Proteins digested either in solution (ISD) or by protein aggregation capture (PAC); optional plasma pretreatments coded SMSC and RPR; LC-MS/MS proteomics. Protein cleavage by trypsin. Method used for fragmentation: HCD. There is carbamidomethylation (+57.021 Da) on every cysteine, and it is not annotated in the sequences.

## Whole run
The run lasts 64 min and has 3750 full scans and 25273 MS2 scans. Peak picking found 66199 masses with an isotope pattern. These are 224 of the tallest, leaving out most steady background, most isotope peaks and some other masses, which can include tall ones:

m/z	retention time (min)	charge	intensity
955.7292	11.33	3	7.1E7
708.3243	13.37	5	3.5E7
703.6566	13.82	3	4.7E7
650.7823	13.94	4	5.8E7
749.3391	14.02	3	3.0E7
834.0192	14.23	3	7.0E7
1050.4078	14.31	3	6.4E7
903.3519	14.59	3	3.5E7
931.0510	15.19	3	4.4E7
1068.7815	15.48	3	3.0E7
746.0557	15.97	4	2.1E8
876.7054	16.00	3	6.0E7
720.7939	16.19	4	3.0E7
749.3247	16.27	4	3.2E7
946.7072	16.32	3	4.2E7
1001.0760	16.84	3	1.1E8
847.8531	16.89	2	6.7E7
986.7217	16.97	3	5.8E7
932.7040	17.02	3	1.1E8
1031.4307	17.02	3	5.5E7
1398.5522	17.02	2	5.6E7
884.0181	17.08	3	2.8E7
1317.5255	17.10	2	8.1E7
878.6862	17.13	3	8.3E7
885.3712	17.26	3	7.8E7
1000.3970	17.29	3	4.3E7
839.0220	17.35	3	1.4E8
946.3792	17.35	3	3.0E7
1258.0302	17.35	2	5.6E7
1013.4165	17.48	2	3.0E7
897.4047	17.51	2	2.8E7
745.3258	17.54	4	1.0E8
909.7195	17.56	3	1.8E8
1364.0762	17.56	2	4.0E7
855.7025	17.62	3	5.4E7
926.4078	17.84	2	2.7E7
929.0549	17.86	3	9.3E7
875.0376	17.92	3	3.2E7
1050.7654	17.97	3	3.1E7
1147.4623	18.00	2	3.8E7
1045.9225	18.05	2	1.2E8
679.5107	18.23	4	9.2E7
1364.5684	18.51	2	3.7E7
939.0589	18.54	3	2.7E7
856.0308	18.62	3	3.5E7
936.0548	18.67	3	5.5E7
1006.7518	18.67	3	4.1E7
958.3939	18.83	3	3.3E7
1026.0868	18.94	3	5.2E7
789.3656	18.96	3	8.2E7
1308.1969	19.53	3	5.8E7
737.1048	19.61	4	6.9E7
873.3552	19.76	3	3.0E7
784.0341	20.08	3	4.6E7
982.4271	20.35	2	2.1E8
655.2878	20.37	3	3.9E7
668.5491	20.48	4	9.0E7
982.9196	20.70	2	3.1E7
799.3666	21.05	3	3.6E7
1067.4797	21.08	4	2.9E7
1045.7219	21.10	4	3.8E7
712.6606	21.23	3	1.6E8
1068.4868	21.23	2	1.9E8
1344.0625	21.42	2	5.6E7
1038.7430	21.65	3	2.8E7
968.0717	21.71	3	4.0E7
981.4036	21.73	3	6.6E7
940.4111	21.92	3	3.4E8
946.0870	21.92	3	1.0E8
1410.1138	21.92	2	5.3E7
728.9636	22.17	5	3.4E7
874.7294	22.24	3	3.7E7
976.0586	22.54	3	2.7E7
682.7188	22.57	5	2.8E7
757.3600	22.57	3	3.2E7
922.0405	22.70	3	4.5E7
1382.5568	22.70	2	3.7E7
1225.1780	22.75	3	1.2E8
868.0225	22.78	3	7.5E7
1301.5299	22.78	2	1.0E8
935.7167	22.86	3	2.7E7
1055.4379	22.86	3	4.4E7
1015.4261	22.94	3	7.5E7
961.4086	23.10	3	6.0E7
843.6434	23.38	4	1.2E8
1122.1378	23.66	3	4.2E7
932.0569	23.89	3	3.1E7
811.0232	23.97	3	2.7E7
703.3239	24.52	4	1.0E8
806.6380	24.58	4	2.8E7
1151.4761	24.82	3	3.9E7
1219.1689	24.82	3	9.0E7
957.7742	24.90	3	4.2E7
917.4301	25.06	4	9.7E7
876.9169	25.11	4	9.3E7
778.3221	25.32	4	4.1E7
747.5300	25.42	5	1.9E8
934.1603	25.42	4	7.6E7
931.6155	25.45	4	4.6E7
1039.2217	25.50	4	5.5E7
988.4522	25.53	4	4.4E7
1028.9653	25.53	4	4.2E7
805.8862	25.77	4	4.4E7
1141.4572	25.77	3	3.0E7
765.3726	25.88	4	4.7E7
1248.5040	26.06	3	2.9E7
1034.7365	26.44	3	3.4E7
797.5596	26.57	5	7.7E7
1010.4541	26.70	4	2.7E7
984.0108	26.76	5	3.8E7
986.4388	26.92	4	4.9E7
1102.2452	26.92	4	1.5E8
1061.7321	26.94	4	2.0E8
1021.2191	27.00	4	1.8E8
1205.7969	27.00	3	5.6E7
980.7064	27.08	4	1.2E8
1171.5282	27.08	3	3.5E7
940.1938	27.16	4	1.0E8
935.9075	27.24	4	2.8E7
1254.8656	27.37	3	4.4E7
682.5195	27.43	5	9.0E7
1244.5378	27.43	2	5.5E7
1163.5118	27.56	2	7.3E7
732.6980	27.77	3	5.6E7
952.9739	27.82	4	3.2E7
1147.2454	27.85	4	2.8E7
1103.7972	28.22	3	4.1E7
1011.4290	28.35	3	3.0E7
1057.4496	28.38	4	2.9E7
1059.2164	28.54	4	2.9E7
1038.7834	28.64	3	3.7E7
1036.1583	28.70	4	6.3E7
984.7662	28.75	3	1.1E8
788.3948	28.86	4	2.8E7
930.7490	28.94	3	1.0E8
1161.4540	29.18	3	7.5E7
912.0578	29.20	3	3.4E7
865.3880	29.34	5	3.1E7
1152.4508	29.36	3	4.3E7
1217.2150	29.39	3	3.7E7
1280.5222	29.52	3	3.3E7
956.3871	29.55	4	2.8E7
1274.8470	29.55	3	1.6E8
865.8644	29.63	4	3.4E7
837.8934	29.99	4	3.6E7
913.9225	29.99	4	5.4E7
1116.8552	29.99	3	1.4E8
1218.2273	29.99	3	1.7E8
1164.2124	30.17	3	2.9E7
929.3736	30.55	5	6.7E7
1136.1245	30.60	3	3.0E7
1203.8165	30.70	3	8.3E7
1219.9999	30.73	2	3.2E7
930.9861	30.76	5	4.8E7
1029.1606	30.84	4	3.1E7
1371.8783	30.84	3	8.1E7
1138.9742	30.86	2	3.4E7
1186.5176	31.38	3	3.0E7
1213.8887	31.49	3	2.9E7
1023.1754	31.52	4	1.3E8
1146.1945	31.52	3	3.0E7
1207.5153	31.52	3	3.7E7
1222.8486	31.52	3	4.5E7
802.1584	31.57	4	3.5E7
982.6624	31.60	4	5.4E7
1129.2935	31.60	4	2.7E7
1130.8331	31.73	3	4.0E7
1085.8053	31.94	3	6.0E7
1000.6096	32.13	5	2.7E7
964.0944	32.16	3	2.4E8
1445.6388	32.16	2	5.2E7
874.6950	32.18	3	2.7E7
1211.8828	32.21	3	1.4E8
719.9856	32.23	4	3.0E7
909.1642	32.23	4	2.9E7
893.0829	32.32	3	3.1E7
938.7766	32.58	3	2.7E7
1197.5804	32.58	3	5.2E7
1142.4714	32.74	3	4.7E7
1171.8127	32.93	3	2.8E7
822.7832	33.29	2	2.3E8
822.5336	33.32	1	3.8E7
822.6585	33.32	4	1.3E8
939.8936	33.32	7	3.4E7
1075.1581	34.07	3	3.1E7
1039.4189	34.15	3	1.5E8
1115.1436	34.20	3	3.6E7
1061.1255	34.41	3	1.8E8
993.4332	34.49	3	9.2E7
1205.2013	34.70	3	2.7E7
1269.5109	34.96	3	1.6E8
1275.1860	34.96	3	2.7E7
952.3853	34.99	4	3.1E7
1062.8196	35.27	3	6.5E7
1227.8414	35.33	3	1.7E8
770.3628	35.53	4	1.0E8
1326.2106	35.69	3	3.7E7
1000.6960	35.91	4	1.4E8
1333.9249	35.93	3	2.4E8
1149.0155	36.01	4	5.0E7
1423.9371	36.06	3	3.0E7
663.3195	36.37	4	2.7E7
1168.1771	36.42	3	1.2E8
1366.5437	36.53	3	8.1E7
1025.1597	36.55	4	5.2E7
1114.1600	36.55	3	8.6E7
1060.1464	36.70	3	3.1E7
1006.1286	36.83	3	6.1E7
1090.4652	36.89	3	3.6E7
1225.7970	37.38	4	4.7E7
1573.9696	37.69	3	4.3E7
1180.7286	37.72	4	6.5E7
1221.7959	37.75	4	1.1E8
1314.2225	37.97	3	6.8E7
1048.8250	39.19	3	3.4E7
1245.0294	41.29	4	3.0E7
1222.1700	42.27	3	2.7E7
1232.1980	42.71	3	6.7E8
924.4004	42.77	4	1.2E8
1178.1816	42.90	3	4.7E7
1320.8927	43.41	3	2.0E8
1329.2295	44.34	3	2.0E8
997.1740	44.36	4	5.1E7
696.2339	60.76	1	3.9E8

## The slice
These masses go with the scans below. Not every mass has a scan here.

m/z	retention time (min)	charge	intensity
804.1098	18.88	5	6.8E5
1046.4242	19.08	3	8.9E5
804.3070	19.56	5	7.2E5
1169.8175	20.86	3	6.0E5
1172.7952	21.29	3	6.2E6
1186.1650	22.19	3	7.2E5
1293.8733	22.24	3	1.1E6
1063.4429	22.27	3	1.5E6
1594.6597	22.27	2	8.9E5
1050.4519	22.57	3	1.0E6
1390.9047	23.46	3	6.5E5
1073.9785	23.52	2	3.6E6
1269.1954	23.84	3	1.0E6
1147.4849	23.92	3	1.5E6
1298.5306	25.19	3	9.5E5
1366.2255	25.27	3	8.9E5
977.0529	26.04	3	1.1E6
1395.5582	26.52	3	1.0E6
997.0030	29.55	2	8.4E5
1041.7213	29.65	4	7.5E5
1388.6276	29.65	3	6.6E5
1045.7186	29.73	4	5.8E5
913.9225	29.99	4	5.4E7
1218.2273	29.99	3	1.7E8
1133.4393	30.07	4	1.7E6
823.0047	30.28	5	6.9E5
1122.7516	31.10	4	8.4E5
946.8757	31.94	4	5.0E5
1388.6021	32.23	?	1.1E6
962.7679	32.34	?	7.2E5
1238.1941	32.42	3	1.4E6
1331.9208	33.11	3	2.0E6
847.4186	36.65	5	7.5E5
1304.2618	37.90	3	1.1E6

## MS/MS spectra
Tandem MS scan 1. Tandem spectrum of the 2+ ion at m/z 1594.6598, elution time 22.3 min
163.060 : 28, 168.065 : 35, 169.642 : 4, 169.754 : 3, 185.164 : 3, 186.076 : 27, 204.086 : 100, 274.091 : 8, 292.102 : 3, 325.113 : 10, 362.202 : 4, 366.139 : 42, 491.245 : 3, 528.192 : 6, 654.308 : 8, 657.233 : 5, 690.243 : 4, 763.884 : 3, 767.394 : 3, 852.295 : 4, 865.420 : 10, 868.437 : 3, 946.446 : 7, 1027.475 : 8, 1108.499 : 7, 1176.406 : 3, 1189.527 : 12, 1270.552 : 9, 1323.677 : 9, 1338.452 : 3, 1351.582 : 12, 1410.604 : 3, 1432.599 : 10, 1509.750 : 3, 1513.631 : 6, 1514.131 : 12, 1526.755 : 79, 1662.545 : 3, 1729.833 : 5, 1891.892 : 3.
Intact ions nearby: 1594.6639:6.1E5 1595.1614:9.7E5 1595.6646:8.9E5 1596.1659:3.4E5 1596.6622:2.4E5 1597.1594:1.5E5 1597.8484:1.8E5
Leading candidate: IVNETLYENTK, glycosylated (about 1865 Da of glycan, composition uncertain) - 0.90
Peak annotations:
ion	m/z
HexNAc-2H2O oxonium	168.07
a2	185.16
HexNAc-H2O oxonium	186.08
HexNAc oxonium	204.09
y3	362.20
HexHexNAc oxonium	366.14
y4	491.25
Hex2HexNAc oxonium	528.19
y5	654.31
Y1²⁺	763.88
y6	767.39
Y2²⁺	865.42
y7	868.44
Y3²⁺	946.45
Y4²⁺	1027.48
Y5²⁺	1108.50
Y0	1323.68
Y1	1526.76
Y2	1729.83
Y3	1891.89

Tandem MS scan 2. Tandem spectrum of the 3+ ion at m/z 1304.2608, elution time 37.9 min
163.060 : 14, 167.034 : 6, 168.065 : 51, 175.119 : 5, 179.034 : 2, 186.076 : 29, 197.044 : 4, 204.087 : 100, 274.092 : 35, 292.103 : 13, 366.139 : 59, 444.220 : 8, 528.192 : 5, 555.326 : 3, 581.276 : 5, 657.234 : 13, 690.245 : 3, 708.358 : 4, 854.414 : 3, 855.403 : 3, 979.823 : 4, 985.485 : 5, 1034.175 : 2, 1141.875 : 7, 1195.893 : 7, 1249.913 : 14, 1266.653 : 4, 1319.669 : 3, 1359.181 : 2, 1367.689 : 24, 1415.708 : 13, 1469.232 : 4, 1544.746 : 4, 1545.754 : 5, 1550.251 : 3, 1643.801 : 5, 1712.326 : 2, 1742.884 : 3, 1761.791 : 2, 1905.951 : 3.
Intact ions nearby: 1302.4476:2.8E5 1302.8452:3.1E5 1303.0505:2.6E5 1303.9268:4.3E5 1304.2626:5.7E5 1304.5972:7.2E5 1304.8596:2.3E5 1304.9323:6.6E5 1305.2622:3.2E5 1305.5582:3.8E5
Leading candidate: LPNSTIYVVEPGYLGFTVHPGDR plus an N-glycan near 1378 Da; its composition is open, taking the precursor as the M+1 isotope peak - 0.90
Peak annotations:
ion	m/z
HexNAc-2H2O oxonium	168.07
y1	175.12
HexNAc-H2O oxonium	186.08
HexNAc oxonium	204.09
HexHexNAc oxonium	366.14
y4	444.22
Hex2HexNAc oxonium	528.19
y5	581.28
y13²⁺	708.36
Y2³⁺	979.82
y9	985.49
Y5³⁺	1141.88
Y1²⁺	1367.69
y13	1415.71
Y2²⁺	1469.23
y14	1544.75
y14 M+1	1545.75
Y3²⁺	1550.25
y15	1643.80
y16	1742.88
y17	1905.95

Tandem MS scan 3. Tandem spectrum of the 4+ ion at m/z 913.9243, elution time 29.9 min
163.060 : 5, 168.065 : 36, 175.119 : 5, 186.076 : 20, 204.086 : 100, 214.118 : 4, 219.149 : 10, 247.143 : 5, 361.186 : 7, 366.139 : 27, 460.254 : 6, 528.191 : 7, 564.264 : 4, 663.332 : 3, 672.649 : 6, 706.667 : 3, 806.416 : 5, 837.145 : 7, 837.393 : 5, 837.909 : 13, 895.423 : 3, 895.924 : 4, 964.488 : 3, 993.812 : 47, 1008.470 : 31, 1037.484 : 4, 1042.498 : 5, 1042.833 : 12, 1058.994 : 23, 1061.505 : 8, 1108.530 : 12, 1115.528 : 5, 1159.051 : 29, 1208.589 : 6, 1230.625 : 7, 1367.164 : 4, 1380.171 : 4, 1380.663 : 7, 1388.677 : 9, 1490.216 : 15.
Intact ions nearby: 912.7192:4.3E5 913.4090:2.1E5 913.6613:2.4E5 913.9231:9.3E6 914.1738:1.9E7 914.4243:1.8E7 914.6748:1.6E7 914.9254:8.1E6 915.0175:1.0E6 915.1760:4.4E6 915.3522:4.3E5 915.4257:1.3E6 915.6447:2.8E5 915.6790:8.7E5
Leading candidate: FVNVTVTPEDQCRPNNVCTGVLTR and an N-glycan of composition HexNAc2Hex2Fuc1 (+876.322 Da), position not fixed by the fragments - 0.90
Peak annotations:
ion	m/z
HexNAc-2H2O oxonium	168.07
y1	175.12
HexNAc-H2O oxonium	186.08
HexNAc oxonium	204.09
int(VN)	214.12
a2	219.15
b2	247.14
b3	361.19
HexHexNAc oxonium	366.14
b4	460.25
Hex2HexNAc oxonium	528.19
y17³⁺	672.65
y7	806.42
y14²⁺	837.91
y15²⁺	895.42
y15²⁺ M+1	895.92
Y1³⁺	993.81
y17²⁺	1008.47
Y1+Fuc³⁺	1042.50
Y1+Fuc³⁺ M+1	1042.83
y18²⁺	1058.99
Y2³⁺	1061.51
y19²⁺	1108.53
Y3³⁺	1115.53
y20²⁺	1159.05
y21²⁺	1208.59
Y0²⁺	1388.68
Y1²⁺	1490.22

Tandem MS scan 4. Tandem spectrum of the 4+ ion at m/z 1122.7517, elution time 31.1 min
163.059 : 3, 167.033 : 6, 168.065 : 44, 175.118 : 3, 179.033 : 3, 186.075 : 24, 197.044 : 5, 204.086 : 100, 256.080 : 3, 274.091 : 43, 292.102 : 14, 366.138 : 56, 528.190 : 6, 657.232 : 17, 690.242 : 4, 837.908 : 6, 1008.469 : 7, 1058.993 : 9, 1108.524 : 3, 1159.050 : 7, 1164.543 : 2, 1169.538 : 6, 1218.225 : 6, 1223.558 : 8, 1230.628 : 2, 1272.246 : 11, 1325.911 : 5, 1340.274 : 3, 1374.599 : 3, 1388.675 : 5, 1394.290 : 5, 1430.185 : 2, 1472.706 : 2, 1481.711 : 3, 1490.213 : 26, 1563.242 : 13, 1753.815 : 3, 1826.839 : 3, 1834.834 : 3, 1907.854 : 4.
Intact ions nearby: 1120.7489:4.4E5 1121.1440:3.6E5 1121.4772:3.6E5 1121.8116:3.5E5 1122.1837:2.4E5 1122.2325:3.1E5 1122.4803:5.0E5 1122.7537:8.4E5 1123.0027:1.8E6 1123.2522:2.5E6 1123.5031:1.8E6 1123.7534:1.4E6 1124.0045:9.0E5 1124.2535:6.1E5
Leading candidate: FVNVTVTPEDQCRPNNVCTGVLTR carrying about 1712 Da of N-glycan of unsettled composition - 0.90
Peak annotations:
ion	m/z
HexNAc-2H2O oxonium	168.07
y1	175.12
HexNAc-H2O oxonium	186.08
HexNAc oxonium	204.09
HexHexNAc oxonium	366.14
Hex2HexNAc oxonium	528.19
y14²⁺	837.91
y17²⁺	1008.47
y18²⁺	1058.99
y19²⁺	1108.52
y20²⁺	1159.05
Y4³⁺	1169.54
Y5³⁺	1223.56
y11	1230.63
Y0²⁺	1388.68
Y1²⁺	1490.21
Y1+Fuc²⁺	1563.24
Y4²⁺	1753.82
Y5²⁺	1834.83

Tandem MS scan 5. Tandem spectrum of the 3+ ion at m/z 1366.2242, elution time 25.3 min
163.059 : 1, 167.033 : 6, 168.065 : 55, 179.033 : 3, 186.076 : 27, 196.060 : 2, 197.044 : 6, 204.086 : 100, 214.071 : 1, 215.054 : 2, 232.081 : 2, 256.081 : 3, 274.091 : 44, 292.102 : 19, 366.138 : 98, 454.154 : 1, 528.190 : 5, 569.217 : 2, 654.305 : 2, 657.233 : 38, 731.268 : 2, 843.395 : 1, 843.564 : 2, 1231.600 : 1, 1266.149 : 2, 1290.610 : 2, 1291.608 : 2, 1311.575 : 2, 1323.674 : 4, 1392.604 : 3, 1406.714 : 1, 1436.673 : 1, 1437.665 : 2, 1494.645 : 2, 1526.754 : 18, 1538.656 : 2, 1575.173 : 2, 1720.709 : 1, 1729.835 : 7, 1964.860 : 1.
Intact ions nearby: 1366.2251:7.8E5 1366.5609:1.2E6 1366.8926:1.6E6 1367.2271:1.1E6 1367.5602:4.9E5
Leading candidate: no reliable match

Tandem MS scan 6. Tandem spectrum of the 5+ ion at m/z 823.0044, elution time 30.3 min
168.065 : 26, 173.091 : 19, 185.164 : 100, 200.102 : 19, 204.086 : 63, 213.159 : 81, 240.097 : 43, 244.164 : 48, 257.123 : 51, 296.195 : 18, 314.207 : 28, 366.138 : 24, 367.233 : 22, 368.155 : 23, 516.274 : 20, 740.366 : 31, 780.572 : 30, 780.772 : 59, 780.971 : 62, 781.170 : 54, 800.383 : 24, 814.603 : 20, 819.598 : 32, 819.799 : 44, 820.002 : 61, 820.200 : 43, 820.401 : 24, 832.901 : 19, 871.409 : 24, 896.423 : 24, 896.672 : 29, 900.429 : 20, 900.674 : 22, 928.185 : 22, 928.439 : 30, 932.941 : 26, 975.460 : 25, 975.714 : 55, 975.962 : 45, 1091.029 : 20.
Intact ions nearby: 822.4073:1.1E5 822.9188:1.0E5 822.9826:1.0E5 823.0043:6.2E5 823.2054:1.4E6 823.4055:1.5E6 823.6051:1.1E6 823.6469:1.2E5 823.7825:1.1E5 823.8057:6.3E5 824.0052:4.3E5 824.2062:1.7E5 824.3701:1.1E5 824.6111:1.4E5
Leading candidate: LVTAQQQQQQQQHQQQGSMAGLSHLQQSLMSHSGQPK - 0.60 / none of these - 0.40
Peak annotations:
ion	m/z
a2	185.16
b2	213.16
y2	244.16
b3-H2O	296.20
b3	314.21
b4-H2O	367.23
y5	516.27
y7	740.37
y35⁵⁺	780.57
y35⁵⁺ M+1	780.77
y35⁵⁺ M+2	780.97
y35⁵⁺ M+3	781.17
y36⁵⁺	800.38
precursor-NH3⁵⁺	819.60
precursor-NH3⁵⁺ M+1	819.80
precursor-NH3⁵⁺ M+2	820.00
precursor-NH3⁵⁺ M+3	820.20
y15²⁺	832.90
y8	871.41
y21²⁺	1091.03

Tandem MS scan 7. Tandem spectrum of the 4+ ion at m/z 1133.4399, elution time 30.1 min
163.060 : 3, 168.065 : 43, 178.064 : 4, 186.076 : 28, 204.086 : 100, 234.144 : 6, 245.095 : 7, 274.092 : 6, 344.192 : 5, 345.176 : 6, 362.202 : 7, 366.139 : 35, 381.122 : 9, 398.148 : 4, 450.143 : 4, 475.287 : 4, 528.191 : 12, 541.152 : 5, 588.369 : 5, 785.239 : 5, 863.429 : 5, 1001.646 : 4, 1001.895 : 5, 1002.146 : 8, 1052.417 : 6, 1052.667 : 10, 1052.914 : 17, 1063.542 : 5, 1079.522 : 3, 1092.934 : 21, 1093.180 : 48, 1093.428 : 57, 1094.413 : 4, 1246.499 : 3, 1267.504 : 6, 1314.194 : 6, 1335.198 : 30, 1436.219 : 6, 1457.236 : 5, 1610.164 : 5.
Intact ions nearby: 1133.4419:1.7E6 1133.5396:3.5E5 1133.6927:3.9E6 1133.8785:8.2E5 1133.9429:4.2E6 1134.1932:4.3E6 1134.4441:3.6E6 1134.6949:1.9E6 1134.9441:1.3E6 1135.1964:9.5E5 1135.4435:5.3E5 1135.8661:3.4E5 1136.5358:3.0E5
Leading candidate: YGCCPM(ox)PNATCCSDHLHCCPQDTVCDLIQSK, glycosylated (about 730 Da of glycan, composition uncertain) - 0.90
Peak annotations:
ion	m/z
HexNAc-2H2O oxonium	168.07
HexNAc-H2O oxonium	186.08
HexNAc oxonium	204.09
y2	234.14
int(PM(ox))	245.10
y3-H2O	344.19
y3-NH3	345.18
y3	362.20
HexHexNAc oxonium	366.14
b3	381.12
y4	475.29
Hex2HexNAc oxonium	528.19
b4	541.15
y5	588.37
b6	785.24
y7	863.43
Y1⁴⁺	1001.65
Y1⁴⁺ M+1	1001.90
Y1⁴⁺ M+2	1002.15
Y2⁴⁺	1052.42
Y2⁴⁺ M+1	1052.67
Y2⁴⁺ M+2	1052.91
y9	1063.54
Y3⁴⁺	1092.93
Y3⁴⁺ M+1	1093.18
Y3⁴⁺ M+2	1093.43
Y0³⁺	1267.50
Y1³⁺	1335.20

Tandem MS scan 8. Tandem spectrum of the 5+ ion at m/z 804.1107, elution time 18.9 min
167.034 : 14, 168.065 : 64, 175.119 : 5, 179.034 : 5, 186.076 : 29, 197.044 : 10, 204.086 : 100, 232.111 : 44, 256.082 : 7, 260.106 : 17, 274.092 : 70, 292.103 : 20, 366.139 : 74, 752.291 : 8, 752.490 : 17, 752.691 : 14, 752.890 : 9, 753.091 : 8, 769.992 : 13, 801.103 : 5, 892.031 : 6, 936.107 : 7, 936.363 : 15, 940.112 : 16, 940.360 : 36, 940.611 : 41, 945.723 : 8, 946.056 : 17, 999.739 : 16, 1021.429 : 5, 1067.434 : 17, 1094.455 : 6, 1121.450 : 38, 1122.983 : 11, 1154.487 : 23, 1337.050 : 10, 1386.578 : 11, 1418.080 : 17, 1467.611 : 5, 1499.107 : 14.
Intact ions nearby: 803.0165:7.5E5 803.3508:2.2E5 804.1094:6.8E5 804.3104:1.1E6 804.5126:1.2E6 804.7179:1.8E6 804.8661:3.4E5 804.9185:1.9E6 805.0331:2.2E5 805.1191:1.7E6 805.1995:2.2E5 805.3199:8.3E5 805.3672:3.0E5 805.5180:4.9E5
Leading candidate: CVPCNCNGHSNQCQDGSGICVNCQHNTAGEHCER - 0.60 / none of these - 0.40
Peak annotations:
ion	m/z
y1	175.12
a2	232.11
b2	260.11
y32⁵⁺	752.29
y32⁵⁺ M+1	752.49
y32⁵⁺ M+2	752.69
y32⁵⁺ M+3	752.89
y15²⁺	936.36
y17²⁺	1021.43

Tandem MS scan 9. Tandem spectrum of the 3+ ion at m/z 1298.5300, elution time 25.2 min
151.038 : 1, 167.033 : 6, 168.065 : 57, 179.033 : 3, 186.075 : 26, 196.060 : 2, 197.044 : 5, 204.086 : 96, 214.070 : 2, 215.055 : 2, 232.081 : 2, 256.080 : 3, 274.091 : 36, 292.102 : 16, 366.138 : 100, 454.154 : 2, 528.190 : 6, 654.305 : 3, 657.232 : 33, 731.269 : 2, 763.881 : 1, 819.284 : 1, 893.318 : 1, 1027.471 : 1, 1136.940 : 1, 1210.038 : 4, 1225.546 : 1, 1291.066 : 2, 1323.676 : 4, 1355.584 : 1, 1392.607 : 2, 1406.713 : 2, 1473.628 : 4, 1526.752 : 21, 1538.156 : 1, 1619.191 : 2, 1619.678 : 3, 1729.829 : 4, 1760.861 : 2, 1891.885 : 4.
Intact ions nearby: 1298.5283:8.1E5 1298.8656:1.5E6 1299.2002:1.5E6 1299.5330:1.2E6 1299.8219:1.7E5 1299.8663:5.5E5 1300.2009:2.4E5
Leading candidate: unidentified

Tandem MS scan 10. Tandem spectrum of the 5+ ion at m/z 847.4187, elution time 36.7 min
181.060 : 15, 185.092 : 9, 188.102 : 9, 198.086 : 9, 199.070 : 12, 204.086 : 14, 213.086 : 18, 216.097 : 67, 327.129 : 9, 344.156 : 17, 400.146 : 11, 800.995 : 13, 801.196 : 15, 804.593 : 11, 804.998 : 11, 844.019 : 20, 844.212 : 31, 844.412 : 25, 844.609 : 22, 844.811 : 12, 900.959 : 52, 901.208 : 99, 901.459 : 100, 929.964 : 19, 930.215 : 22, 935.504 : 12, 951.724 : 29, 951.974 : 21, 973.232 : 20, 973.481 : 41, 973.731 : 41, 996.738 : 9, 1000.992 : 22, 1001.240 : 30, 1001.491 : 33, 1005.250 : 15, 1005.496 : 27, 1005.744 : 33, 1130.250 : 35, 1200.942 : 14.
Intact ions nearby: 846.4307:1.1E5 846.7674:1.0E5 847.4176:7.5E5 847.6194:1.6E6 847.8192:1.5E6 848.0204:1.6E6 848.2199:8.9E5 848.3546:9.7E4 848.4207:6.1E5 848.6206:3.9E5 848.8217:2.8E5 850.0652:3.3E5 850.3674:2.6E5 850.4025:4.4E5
Leading candidate: SQQSSDPDPNCVDRPVEGYLAVAVVRRSDTSLTWNSVK - 0.60 / none of these - 0.40
Peak annotations:
ion	m/z
a2	188.10
b2-H2O	198.09
b2-NH3	199.07
b2	216.10
b3-NH3	327.13
b3	344.16
precursor-NH3⁵⁺	844.02
y30³⁺	1130.25
y32³⁺	1200.94

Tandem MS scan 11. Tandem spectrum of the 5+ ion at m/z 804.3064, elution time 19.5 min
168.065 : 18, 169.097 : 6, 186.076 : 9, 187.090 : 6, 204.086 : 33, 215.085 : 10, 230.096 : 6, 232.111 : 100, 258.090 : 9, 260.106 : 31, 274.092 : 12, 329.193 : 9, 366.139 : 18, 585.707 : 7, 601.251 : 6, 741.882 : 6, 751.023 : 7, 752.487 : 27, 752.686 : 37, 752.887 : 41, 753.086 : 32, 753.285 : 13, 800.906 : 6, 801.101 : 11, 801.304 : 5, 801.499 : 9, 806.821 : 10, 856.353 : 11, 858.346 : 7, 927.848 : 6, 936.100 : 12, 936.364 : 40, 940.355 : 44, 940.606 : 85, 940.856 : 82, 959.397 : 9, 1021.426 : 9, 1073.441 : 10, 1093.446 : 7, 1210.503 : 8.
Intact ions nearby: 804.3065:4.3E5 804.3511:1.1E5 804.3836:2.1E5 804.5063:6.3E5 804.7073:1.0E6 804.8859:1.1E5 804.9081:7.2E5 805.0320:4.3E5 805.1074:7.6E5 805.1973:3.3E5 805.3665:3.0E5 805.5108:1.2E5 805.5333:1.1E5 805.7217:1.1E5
Leading candidate: CVPCNCN(deam)GHSNQCQDGSGICVNCQHNTAGEHCER - 0.60 / CVPCNCNGHSN(deam)QCQDGSGICVNCQHNTAGEHCER - 0.10 / CVPCN(deam)CNGHSNQCQDGSGICVNCQHNTAGEHCER - 0.10 / none of these - 0.20
The site of the modification is ambiguous.
Peak annotations (best match):
ion	m/z
a2	232.11
b2	260.11
y4	601.25
y32⁵⁺	752.49
y32⁵⁺ M+1	752.69
y32⁵⁺ M+2	752.89
y32⁵⁺ M+3	753.09
precursor-NH3⁵⁺	800.91
precursor-NH3⁵⁺ M+1	801.10
precursor-NH3⁵⁺ M+2	801.30
precursor-NH3⁵⁺ M+3	801.50
y13²⁺	806.82
y14²⁺	856.35
y7	858.35
y15-NH3²⁺	927.85
y15²⁺	936.36
y8	959.40
y17²⁺	1021.43
y9	1073.44
y19²⁺	1093.45
y10	1210.50

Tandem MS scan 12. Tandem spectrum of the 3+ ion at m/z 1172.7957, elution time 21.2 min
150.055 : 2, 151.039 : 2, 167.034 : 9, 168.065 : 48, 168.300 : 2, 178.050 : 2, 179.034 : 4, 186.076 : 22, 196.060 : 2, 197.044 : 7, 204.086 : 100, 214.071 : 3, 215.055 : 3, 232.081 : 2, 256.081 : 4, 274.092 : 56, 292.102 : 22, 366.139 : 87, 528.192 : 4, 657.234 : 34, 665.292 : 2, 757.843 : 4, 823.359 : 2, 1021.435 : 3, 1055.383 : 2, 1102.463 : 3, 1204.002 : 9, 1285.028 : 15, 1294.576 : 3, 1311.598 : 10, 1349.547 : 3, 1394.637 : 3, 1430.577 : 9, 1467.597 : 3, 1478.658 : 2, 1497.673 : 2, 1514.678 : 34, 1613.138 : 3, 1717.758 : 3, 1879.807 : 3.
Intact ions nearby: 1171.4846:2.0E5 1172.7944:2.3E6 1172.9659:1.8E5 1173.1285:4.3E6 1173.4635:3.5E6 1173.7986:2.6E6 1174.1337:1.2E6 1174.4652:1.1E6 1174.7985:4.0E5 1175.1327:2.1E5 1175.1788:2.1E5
Leading candidate: not identified

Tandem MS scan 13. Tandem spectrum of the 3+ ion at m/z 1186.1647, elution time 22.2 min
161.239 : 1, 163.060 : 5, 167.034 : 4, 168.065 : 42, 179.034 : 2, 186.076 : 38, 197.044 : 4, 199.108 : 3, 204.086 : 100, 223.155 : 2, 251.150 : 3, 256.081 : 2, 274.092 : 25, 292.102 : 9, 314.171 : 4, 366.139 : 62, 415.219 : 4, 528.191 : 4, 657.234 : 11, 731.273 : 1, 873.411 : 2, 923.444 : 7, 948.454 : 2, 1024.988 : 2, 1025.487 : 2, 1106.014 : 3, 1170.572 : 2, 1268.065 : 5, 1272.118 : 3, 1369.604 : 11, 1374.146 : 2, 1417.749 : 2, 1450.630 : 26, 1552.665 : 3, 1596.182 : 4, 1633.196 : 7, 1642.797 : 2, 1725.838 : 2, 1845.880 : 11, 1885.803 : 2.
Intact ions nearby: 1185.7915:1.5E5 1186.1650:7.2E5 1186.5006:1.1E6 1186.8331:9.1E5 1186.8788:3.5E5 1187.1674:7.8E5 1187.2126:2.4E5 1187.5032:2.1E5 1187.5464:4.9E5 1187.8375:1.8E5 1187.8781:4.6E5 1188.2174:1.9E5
Leading candidate: unidentified

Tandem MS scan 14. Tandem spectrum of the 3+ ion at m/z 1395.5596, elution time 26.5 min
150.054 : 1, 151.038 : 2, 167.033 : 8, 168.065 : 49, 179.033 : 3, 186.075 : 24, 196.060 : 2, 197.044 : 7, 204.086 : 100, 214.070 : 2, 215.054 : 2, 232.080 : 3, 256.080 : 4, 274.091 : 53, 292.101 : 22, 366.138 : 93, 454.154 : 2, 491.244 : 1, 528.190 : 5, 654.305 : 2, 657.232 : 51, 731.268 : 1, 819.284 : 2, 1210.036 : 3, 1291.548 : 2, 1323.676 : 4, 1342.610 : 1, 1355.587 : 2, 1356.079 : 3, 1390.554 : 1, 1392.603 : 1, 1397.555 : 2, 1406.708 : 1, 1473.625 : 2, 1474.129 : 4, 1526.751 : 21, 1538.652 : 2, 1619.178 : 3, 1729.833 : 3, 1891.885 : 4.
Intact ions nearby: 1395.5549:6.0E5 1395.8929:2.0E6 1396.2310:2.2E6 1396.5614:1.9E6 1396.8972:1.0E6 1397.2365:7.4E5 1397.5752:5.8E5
Leading candidate: IVN(HexNAc5Hex6NeuAc3)ETLYENTK - 0.90
Peak annotations:
ion	m/z
HexNAc-2H2O oxonium	168.07
HexNAc-H2O oxonium	186.08
HexNAc oxonium	204.09
NeuAc-H2O oxonium	274.09
NeuAc oxonium	292.10
HexHexNAc oxonium	366.14
y4	491.24
Hex2HexNAc oxonium	528.19
y5	654.31
HexHexNAcNeuAc oxonium	657.23
Y0	1323.68
Y1	1526.75
Y2	1729.83
Y3	1891.89

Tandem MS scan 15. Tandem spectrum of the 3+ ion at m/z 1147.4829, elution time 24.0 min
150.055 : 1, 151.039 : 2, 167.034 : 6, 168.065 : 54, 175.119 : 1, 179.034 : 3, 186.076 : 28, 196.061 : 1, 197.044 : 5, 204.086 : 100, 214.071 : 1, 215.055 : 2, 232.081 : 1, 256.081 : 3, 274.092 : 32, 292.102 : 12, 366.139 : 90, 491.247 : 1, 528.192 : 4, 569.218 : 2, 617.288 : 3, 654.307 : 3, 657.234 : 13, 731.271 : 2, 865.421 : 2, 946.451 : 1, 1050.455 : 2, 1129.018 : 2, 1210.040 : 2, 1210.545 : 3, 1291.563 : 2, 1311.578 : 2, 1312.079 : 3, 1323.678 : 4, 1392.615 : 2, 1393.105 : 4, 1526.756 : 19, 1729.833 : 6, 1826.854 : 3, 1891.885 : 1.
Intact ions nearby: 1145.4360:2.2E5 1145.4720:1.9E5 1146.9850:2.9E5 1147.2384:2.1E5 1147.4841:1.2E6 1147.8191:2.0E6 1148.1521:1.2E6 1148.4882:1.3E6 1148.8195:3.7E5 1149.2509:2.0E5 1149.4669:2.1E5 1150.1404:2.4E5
Leading candidate: IVN(HexNAc5Hex5NeuAc1)ETLYENTK - 0.90
Peak annotations:
ion	m/z
HexNAc-2H2O oxonium	168.07
HexNAc-H2O oxonium	186.08
HexNAc oxonium	204.09
NeuAc-H2O oxonium	274.09
NeuAc oxonium	292.10
HexHexNAc oxonium	366.14
y4	491.25
Hex2HexNAc oxonium	528.19
y5	654.31
HexHexNAcNeuAc oxonium	657.23
Y2²⁺	865.42
Y3²⁺	946.45
Y0	1323.68
Y1	1526.76
Y2	1729.83
Y3	1891.89

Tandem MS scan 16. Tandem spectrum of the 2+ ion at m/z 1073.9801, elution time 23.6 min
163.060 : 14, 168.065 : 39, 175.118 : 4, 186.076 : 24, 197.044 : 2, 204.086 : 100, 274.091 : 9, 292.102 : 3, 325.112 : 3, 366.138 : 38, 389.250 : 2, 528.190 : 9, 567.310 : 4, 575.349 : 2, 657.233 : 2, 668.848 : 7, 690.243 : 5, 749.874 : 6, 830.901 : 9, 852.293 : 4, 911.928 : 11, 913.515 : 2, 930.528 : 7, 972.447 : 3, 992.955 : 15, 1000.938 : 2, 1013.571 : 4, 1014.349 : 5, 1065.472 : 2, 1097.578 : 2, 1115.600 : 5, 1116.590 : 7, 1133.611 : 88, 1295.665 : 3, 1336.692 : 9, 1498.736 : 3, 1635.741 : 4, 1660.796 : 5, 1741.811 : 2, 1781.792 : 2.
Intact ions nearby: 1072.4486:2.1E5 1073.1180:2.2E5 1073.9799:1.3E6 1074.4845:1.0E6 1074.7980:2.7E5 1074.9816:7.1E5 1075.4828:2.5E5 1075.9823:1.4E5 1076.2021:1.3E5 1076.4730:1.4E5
Leading candidate: QNISVTLR carrying about 1216 Da of N-glycan of unsettled composition - 0.90
Peak annotations:
ion	m/z
HexNAc-2H2O oxonium	168.07
y1	175.12
HexNAc-H2O oxonium	186.08
HexNAc oxonium	204.09
HexHexNAc oxonium	366.14
y3	389.25
Hex2HexNAc oxonium	528.19
Y1²⁺	567.31
y5	575.35
Y2²⁺	668.85
Y3²⁺	749.87
Y4²⁺	830.90
Y5²⁺	911.93
Y0	930.53
Y1	1133.61
Y2	1336.69
Y3	1498.74
Y4	1660.80

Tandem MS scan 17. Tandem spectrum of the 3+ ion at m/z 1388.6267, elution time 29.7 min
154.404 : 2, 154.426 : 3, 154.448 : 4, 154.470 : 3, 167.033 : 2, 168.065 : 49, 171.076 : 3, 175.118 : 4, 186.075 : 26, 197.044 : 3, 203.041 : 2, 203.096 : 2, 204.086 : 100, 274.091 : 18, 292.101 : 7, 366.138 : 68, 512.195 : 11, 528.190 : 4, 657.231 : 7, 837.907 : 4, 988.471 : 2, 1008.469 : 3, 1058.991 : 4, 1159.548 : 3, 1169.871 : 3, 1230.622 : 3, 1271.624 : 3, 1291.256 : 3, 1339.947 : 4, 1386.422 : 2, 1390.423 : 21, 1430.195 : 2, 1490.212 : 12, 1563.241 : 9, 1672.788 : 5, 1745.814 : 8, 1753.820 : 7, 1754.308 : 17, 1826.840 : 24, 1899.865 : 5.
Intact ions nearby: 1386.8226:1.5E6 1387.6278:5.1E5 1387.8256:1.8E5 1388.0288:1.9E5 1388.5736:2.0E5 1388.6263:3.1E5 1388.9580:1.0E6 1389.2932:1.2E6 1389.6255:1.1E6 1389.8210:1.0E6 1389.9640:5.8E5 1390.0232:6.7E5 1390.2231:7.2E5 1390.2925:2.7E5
Leading candidate: FVNVTVTPEDQCRPNNVCTGVLTR, glycosylated (about 1388 Da of glycan, composition uncertain) - 0.90
Peak annotations:
ion	m/z
HexNAc-2H2O oxonium	168.07
y1	175.12
HexNAc-H2O oxonium	186.08
HexNAc oxonium	204.09
HexHexNAc oxonium	366.14
HexHexNAcFuc oxonium	512.20
Hex2HexNAc oxonium	528.19
y14²⁺	837.91
y17²⁺	1008.47
y18²⁺	1058.99
Y1²⁺	1490.21
Y1+Fuc²⁺	1563.24
Y3²⁺	1672.79

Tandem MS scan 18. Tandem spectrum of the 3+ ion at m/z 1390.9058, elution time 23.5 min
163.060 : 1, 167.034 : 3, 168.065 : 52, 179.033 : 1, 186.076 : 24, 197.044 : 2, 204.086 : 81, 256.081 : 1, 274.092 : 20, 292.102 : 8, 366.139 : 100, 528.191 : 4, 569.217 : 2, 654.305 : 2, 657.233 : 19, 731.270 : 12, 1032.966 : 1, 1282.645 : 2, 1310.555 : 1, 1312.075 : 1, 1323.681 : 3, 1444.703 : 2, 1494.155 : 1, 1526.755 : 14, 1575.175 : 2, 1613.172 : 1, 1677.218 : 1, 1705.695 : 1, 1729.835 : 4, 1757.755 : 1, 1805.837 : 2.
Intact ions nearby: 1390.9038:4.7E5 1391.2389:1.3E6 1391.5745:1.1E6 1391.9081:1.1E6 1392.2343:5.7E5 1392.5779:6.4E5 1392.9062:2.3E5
Leading candidate: none found

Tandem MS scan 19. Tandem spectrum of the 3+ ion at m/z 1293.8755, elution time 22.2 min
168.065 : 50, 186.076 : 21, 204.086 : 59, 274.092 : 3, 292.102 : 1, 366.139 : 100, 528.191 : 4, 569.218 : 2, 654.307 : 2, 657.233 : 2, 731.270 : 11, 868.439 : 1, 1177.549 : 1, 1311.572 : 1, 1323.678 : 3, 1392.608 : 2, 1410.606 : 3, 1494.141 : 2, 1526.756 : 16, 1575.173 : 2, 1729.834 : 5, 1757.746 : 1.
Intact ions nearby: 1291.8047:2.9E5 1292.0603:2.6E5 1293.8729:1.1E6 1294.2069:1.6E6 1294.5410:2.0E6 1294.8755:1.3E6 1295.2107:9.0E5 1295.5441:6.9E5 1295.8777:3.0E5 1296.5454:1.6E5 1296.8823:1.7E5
Leading candidate: IVNETLYENTK plus an N-glycan near 2556 Da; its composition is open - 0.90
Peak annotations:
ion	m/z
HexNAc-2H2O oxonium	168.07
HexNAc-H2O oxonium	186.08
HexNAc oxonium	204.09
HexHexNAc oxonium	366.14
Hex2HexNAc oxonium	528.19
y5	654.31
y7	868.44
Y0	1323.68
Y1	1526.76
Y2	1729.83

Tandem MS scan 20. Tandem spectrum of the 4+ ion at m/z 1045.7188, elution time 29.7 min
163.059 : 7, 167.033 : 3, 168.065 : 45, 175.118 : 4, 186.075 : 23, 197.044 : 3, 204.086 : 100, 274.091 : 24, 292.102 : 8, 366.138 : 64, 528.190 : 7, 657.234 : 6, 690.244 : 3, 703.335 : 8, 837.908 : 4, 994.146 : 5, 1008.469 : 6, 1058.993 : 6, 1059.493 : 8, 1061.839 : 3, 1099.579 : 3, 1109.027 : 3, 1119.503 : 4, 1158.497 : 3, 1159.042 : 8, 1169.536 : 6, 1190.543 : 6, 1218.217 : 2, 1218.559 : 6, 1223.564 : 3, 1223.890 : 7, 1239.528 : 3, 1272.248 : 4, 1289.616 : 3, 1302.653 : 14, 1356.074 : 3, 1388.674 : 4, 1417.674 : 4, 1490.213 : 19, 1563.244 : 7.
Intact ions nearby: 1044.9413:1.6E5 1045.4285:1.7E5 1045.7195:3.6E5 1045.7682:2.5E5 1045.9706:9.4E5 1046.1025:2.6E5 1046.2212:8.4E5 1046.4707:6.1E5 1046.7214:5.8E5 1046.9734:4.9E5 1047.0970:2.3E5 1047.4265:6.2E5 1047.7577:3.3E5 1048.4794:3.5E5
Leading candidate: FVNVTVTPEDQCRPNNVCTGVLTR, glycosylated (about 1404 Da of glycan, composition uncertain) - 0.90
Peak annotations:
ion	m/z
HexNAc-2H2O oxonium	168.07
y1	175.12
HexNAc-H2O oxonium	186.08
HexNAc oxonium	204.09
HexHexNAc oxonium	366.14
Hex2HexNAc oxonium	528.19
y14²⁺	837.91
y17²⁺	1008.47
y18²⁺	1058.99
y18²⁺ M+1	1059.49
y20²⁺	1159.04
Y4³⁺	1169.54
Y5³⁺	1223.56
Y5³⁺ M+1	1223.89
Y0²⁺	1388.67
Y1²⁺	1490.21
Y1+Fuc²⁺	1563.24

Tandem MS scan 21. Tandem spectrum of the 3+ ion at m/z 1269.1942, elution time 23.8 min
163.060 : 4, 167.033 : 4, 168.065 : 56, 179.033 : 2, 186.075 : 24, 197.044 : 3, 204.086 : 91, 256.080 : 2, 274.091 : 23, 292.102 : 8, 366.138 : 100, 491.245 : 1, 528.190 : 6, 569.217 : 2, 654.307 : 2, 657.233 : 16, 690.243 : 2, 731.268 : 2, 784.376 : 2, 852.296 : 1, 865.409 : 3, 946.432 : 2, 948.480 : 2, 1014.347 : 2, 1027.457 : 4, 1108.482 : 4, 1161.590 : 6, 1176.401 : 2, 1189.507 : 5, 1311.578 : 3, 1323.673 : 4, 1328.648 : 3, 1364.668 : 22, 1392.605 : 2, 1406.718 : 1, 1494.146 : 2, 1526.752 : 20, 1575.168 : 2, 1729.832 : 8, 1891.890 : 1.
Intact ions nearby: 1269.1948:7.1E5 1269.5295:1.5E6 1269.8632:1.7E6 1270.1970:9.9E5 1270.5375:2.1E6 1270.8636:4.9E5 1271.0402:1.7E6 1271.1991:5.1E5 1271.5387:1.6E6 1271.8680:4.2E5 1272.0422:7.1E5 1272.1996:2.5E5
Leading candidate: IVN(HexNAc6Hex6NeuAc1)ETLYENTK - 0.90
Peak annotations:
ion	m/z
HexNAc-2H2O oxonium	168.07
HexNAc-H2O oxonium	186.08
HexNAc oxonium	204.09
NeuAc-H2O oxonium	274.09
NeuAc oxonium	292.10
HexHexNAc oxonium	366.14
y4	491.25
Hex2HexNAc oxonium	528.19
y5	654.31
HexHexNAcNeuAc oxonium	657.23
Y2²⁺	865.41
Y3²⁺	946.43
Y4²⁺	1027.46
Y5²⁺	1108.48
Y0	1323.67
Y1	1526.75
Y2	1729.83
Y3	1891.89

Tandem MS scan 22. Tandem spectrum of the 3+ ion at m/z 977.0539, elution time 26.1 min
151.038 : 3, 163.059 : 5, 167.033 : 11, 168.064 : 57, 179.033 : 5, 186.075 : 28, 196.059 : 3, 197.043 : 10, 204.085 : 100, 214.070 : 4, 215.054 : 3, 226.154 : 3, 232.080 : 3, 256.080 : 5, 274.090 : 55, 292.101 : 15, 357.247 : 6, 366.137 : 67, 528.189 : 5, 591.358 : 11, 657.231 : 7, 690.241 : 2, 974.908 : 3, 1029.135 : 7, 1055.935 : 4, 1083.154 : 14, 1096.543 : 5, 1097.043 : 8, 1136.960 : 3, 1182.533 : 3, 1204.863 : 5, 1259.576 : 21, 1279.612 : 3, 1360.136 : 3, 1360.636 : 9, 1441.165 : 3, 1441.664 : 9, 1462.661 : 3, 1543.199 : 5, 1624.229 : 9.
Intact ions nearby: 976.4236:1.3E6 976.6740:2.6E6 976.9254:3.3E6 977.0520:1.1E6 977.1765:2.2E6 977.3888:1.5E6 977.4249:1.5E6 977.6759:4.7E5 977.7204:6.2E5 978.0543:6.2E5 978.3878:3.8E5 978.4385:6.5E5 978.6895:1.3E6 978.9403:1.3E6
Leading candidate: not identified

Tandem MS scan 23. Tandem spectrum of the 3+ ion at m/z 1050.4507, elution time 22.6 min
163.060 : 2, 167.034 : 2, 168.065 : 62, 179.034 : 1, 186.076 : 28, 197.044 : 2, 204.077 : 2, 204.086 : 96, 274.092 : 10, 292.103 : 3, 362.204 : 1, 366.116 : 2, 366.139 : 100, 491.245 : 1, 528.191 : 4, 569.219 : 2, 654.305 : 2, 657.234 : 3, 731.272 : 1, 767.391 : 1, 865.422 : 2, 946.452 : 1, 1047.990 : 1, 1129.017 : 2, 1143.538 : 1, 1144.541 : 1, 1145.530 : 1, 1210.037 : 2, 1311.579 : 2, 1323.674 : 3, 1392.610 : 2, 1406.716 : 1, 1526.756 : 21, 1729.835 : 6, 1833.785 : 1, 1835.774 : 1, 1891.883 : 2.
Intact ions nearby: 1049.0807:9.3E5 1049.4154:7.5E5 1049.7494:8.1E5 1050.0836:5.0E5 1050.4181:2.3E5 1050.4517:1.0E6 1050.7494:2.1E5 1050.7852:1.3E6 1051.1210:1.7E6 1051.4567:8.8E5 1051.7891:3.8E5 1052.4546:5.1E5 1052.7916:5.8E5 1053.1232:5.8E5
Leading candidate: IVNETLYENTK with an N-glycan of about 1826 Da, composition not settled - 0.90
Peak annotations:
ion	m/z
HexNAc-2H2O oxonium	168.07
HexNAc-H2O oxonium	186.08
HexNAc oxonium	204.09
y3	362.20
HexHexNAc oxonium	366.14
y4	491.25
Hex2HexNAc oxonium	528.19
y5	654.31
y6	767.39
Y2²⁺	865.42
Y3²⁺	946.45
Y0	1323.67
Y1	1526.76
Y2	1729.84
Y3	1891.88

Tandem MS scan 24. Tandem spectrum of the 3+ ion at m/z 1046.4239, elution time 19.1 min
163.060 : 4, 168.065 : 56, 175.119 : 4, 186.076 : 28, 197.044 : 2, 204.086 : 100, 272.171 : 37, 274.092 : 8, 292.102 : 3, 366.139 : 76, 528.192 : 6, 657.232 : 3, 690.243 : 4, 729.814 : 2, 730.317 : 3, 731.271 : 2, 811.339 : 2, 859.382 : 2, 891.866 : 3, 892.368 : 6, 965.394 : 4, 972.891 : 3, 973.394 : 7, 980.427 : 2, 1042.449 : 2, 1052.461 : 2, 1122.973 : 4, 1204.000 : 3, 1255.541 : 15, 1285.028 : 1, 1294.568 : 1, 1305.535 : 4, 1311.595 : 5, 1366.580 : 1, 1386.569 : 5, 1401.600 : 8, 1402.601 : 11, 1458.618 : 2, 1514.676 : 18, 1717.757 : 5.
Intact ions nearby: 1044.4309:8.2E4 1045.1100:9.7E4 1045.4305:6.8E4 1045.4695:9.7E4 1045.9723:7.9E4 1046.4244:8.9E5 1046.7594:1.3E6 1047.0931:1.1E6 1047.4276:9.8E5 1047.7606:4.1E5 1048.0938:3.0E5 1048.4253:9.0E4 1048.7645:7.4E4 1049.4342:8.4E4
Leading candidate: not identified

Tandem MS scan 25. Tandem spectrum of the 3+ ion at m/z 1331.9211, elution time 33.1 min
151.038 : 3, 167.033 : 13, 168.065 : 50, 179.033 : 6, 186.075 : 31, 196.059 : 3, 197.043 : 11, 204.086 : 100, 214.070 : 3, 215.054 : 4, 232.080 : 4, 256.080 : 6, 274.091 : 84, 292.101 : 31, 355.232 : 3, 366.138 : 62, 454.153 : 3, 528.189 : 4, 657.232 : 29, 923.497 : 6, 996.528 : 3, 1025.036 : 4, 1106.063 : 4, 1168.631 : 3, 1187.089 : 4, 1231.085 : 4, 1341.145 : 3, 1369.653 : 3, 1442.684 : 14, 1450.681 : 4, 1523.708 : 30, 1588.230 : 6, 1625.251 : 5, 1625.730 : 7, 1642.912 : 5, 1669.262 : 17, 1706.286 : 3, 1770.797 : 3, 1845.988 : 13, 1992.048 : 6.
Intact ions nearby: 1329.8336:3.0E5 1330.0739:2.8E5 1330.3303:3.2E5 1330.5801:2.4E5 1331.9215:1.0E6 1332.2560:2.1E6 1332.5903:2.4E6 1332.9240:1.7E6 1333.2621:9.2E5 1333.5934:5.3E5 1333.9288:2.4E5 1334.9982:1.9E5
Leading candidate: no confident match

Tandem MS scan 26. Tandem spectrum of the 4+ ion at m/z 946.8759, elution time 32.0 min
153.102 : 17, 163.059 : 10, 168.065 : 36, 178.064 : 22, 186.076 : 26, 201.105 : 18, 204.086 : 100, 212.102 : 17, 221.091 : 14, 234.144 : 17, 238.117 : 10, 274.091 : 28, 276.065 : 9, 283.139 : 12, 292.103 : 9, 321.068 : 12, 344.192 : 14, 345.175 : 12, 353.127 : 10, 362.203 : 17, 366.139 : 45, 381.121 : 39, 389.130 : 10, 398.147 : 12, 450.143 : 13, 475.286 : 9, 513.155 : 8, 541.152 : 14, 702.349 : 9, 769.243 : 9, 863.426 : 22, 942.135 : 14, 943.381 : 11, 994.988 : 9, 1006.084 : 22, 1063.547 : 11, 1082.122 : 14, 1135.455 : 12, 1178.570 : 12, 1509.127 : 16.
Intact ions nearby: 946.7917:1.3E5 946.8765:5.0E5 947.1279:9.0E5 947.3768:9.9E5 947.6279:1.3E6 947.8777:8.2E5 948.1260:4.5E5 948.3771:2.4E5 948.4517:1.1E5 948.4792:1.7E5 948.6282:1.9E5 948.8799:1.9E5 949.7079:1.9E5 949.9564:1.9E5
Leading candidate: YGCCPMPNATCCSDHLHCCPQDTVCDLIQSK - 0.90
Peak annotations:
ion	m/z
b2	221.09
y2	234.14
int(PNA)	283.14
y3-H2O	344.19
y3-NH3	345.18
a3	353.13
y3	362.20
b3	381.12
int(CPM)	389.13
y4	475.29
a4	513.16
b4	541.15
y12²⁺	702.35
b6	769.24
y7	863.43
y25³⁺	1006.08
y9	1063.55
y27³⁺	1082.12
y28³⁺	1135.46
y10	1178.57

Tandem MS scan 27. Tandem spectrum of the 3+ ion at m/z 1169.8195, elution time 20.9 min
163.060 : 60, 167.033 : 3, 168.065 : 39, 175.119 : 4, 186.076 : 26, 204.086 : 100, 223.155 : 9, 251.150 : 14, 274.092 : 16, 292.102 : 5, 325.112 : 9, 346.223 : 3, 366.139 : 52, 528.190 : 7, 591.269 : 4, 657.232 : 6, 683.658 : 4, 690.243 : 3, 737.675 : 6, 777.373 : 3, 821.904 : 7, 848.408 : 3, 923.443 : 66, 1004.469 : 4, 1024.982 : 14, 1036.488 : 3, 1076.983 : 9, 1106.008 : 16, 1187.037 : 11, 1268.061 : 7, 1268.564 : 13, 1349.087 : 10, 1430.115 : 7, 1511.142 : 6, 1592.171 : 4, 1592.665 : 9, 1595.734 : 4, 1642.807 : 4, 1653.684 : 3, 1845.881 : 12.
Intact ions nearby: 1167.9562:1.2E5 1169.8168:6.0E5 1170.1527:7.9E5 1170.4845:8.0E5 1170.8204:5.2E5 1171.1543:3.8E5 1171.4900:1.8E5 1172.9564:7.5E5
Leading candidate: HLLENSTASVSEAER carrying about 1865 Da of N-glycan of unsettled composition - 0.90
Peak annotations:
ion	m/z
HexNAc-2H2O oxonium	168.07
y1	175.12
HexNAc-H2O oxonium	186.08
HexNAc oxonium	204.09
a2	223.16
b2	251.15
b3-H2O	346.22
HexHexNAc oxonium	366.14
Hex2HexNAc oxonium	528.19
y5	591.27
Y2³⁺	683.66
Y3³⁺	737.68
y7	777.37
Y0²⁺	821.90
y8	848.41
Y1²⁺	923.44
Y2²⁺	1024.98
y10	1036.49
Y3²⁺	1106.01
Y4²⁺	1187.04
Y5²⁺	1268.06
Y5²⁺ M+1	1268.56
Y0	1642.81
Y1	1845.88

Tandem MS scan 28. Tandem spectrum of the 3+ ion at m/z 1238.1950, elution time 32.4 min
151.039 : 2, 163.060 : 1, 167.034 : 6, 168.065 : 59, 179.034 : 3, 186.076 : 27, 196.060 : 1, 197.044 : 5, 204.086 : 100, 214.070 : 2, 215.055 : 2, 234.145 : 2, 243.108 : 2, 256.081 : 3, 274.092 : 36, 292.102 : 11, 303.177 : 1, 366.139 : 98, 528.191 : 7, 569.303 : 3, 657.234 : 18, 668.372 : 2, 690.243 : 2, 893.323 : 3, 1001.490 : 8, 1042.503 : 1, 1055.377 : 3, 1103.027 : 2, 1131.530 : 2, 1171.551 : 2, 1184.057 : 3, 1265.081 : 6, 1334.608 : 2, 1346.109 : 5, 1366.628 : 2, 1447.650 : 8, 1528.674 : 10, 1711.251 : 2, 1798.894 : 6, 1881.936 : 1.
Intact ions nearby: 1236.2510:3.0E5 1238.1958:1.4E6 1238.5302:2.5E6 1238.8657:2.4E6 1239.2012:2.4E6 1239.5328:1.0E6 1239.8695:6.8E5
Leading candidate: VNQNLVYESGSLN(HexNAc4Hex5NeuAc1)FSK - 0.90
Peak annotations:
ion	m/z
HexNAc-2H2O oxonium	168.07
HexNAc-H2O oxonium	186.08
HexNAc oxonium	204.09
y2	234.15
int(NQ)	243.11
NeuAc-H2O oxonium	274.09
NeuAc oxonium	292.10
HexHexNAc oxonium	366.14
Hex2HexNAc oxonium	528.19
b5	569.30
HexHexNAcNeuAc oxonium	657.23
b6	668.37
Y1²⁺	1001.49
Y2²⁺	1103.03
y10	1131.53
Y3²⁺	1184.06
Y4²⁺	1265.08
Y5²⁺	1346.11
Y0	1798.89

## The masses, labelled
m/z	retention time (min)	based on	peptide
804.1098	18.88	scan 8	CVPCNCNGHSNQCQDGSGICVNCQHNTAGEHCER (uncertain)
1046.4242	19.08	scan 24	unknown
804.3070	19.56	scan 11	CVPCNCN(deam)GHSNQCQDGSGICVNCQHNTAGEHCER (site uncertain)
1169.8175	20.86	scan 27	HLLENSTASVSEAER plus an N-glycan near 1865 Da; its composition is open
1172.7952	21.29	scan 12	unknown
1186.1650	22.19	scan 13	unknown
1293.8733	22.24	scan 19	IVNETLYENTK, glycosylated (about 2556 Da of glycan, composition uncertain)
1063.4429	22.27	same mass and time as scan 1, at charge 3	IVNETLYENTK, glycosylated (about 1865 Da of glycan, composition uncertain)
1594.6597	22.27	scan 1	IVNETLYENTK, glycosylated (about 1865 Da of glycan, composition uncertain)
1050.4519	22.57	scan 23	IVNETLYENTK plus an N-glycan near 1826 Da; its composition is open
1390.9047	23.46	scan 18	unknown
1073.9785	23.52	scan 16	QNISVTLR carrying about 1216 Da of N-glycan of unsettled composition
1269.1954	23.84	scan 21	IVN(HexNAc6Hex6NeuAc1)ETLYENTK
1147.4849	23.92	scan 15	IVN(HexNAc5Hex5NeuAc1)ETLYENTK
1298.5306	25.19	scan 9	unknown
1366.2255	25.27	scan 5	unknown
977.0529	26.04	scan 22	unknown
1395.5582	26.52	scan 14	IVN(HexNAc5Hex6NeuAc3)ETLYENTK
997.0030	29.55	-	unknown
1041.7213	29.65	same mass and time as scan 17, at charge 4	FVNVTVTPEDQCRPNNVCTGVLTR plus an N-glycan near 1388 Da; its composition is open
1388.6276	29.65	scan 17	FVNVTVTPEDQCRPNNVCTGVLTR with an N-glycan of about 1388 Da, composition not settled
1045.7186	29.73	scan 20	FVNVTVTPEDQCRPNNVCTGVLTR plus an N-glycan near 1404 Da; its composition is open
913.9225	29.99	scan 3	FVNVTVTPEDQCRPNNVCTGVLTR with an N-glycan of composition HexNAc2Hex2Fuc1 (+876.322 Da) (unlocalised)
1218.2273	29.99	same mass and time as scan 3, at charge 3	FVNVTVTPEDQCRPNNVCTGVLTR + an N-glycan of composition HexNAc2Hex2Fuc1 (+876.322 Da) (site open)
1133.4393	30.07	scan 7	YGCCPM(ox)PNATCCSDHLHCCPQDTVCDLIQSK carrying about 730 Da of N-glycan of unsettled composition
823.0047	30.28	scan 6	LVTAQQQQQQQQHQQQGSMAGLSHLQQSLMSHSGQPK (uncertain)
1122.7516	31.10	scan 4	FVNVTVTPEDQCRPNNVCTGVLTR, glycosylated (about 1712 Da of glycan, composition uncertain)
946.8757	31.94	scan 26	YGCCPMPNATCCSDHLHCCPQDTVCDLIQSK
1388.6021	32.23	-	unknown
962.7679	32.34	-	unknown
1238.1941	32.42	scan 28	VNQNLVYESGSLN(HexNAc4Hex5NeuAc1)FSK
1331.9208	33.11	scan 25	unknown
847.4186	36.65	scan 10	SQQSSDPDPNCVDRPVEGYLAVAVVRRSDTSLTWNSVK (uncertain)
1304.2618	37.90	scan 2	LPNSTIYVVEPGYLGFTVHPGDR carrying about 1378 Da of N-glycan of unsettled composition, taking the precursor as the M+1 isotope peak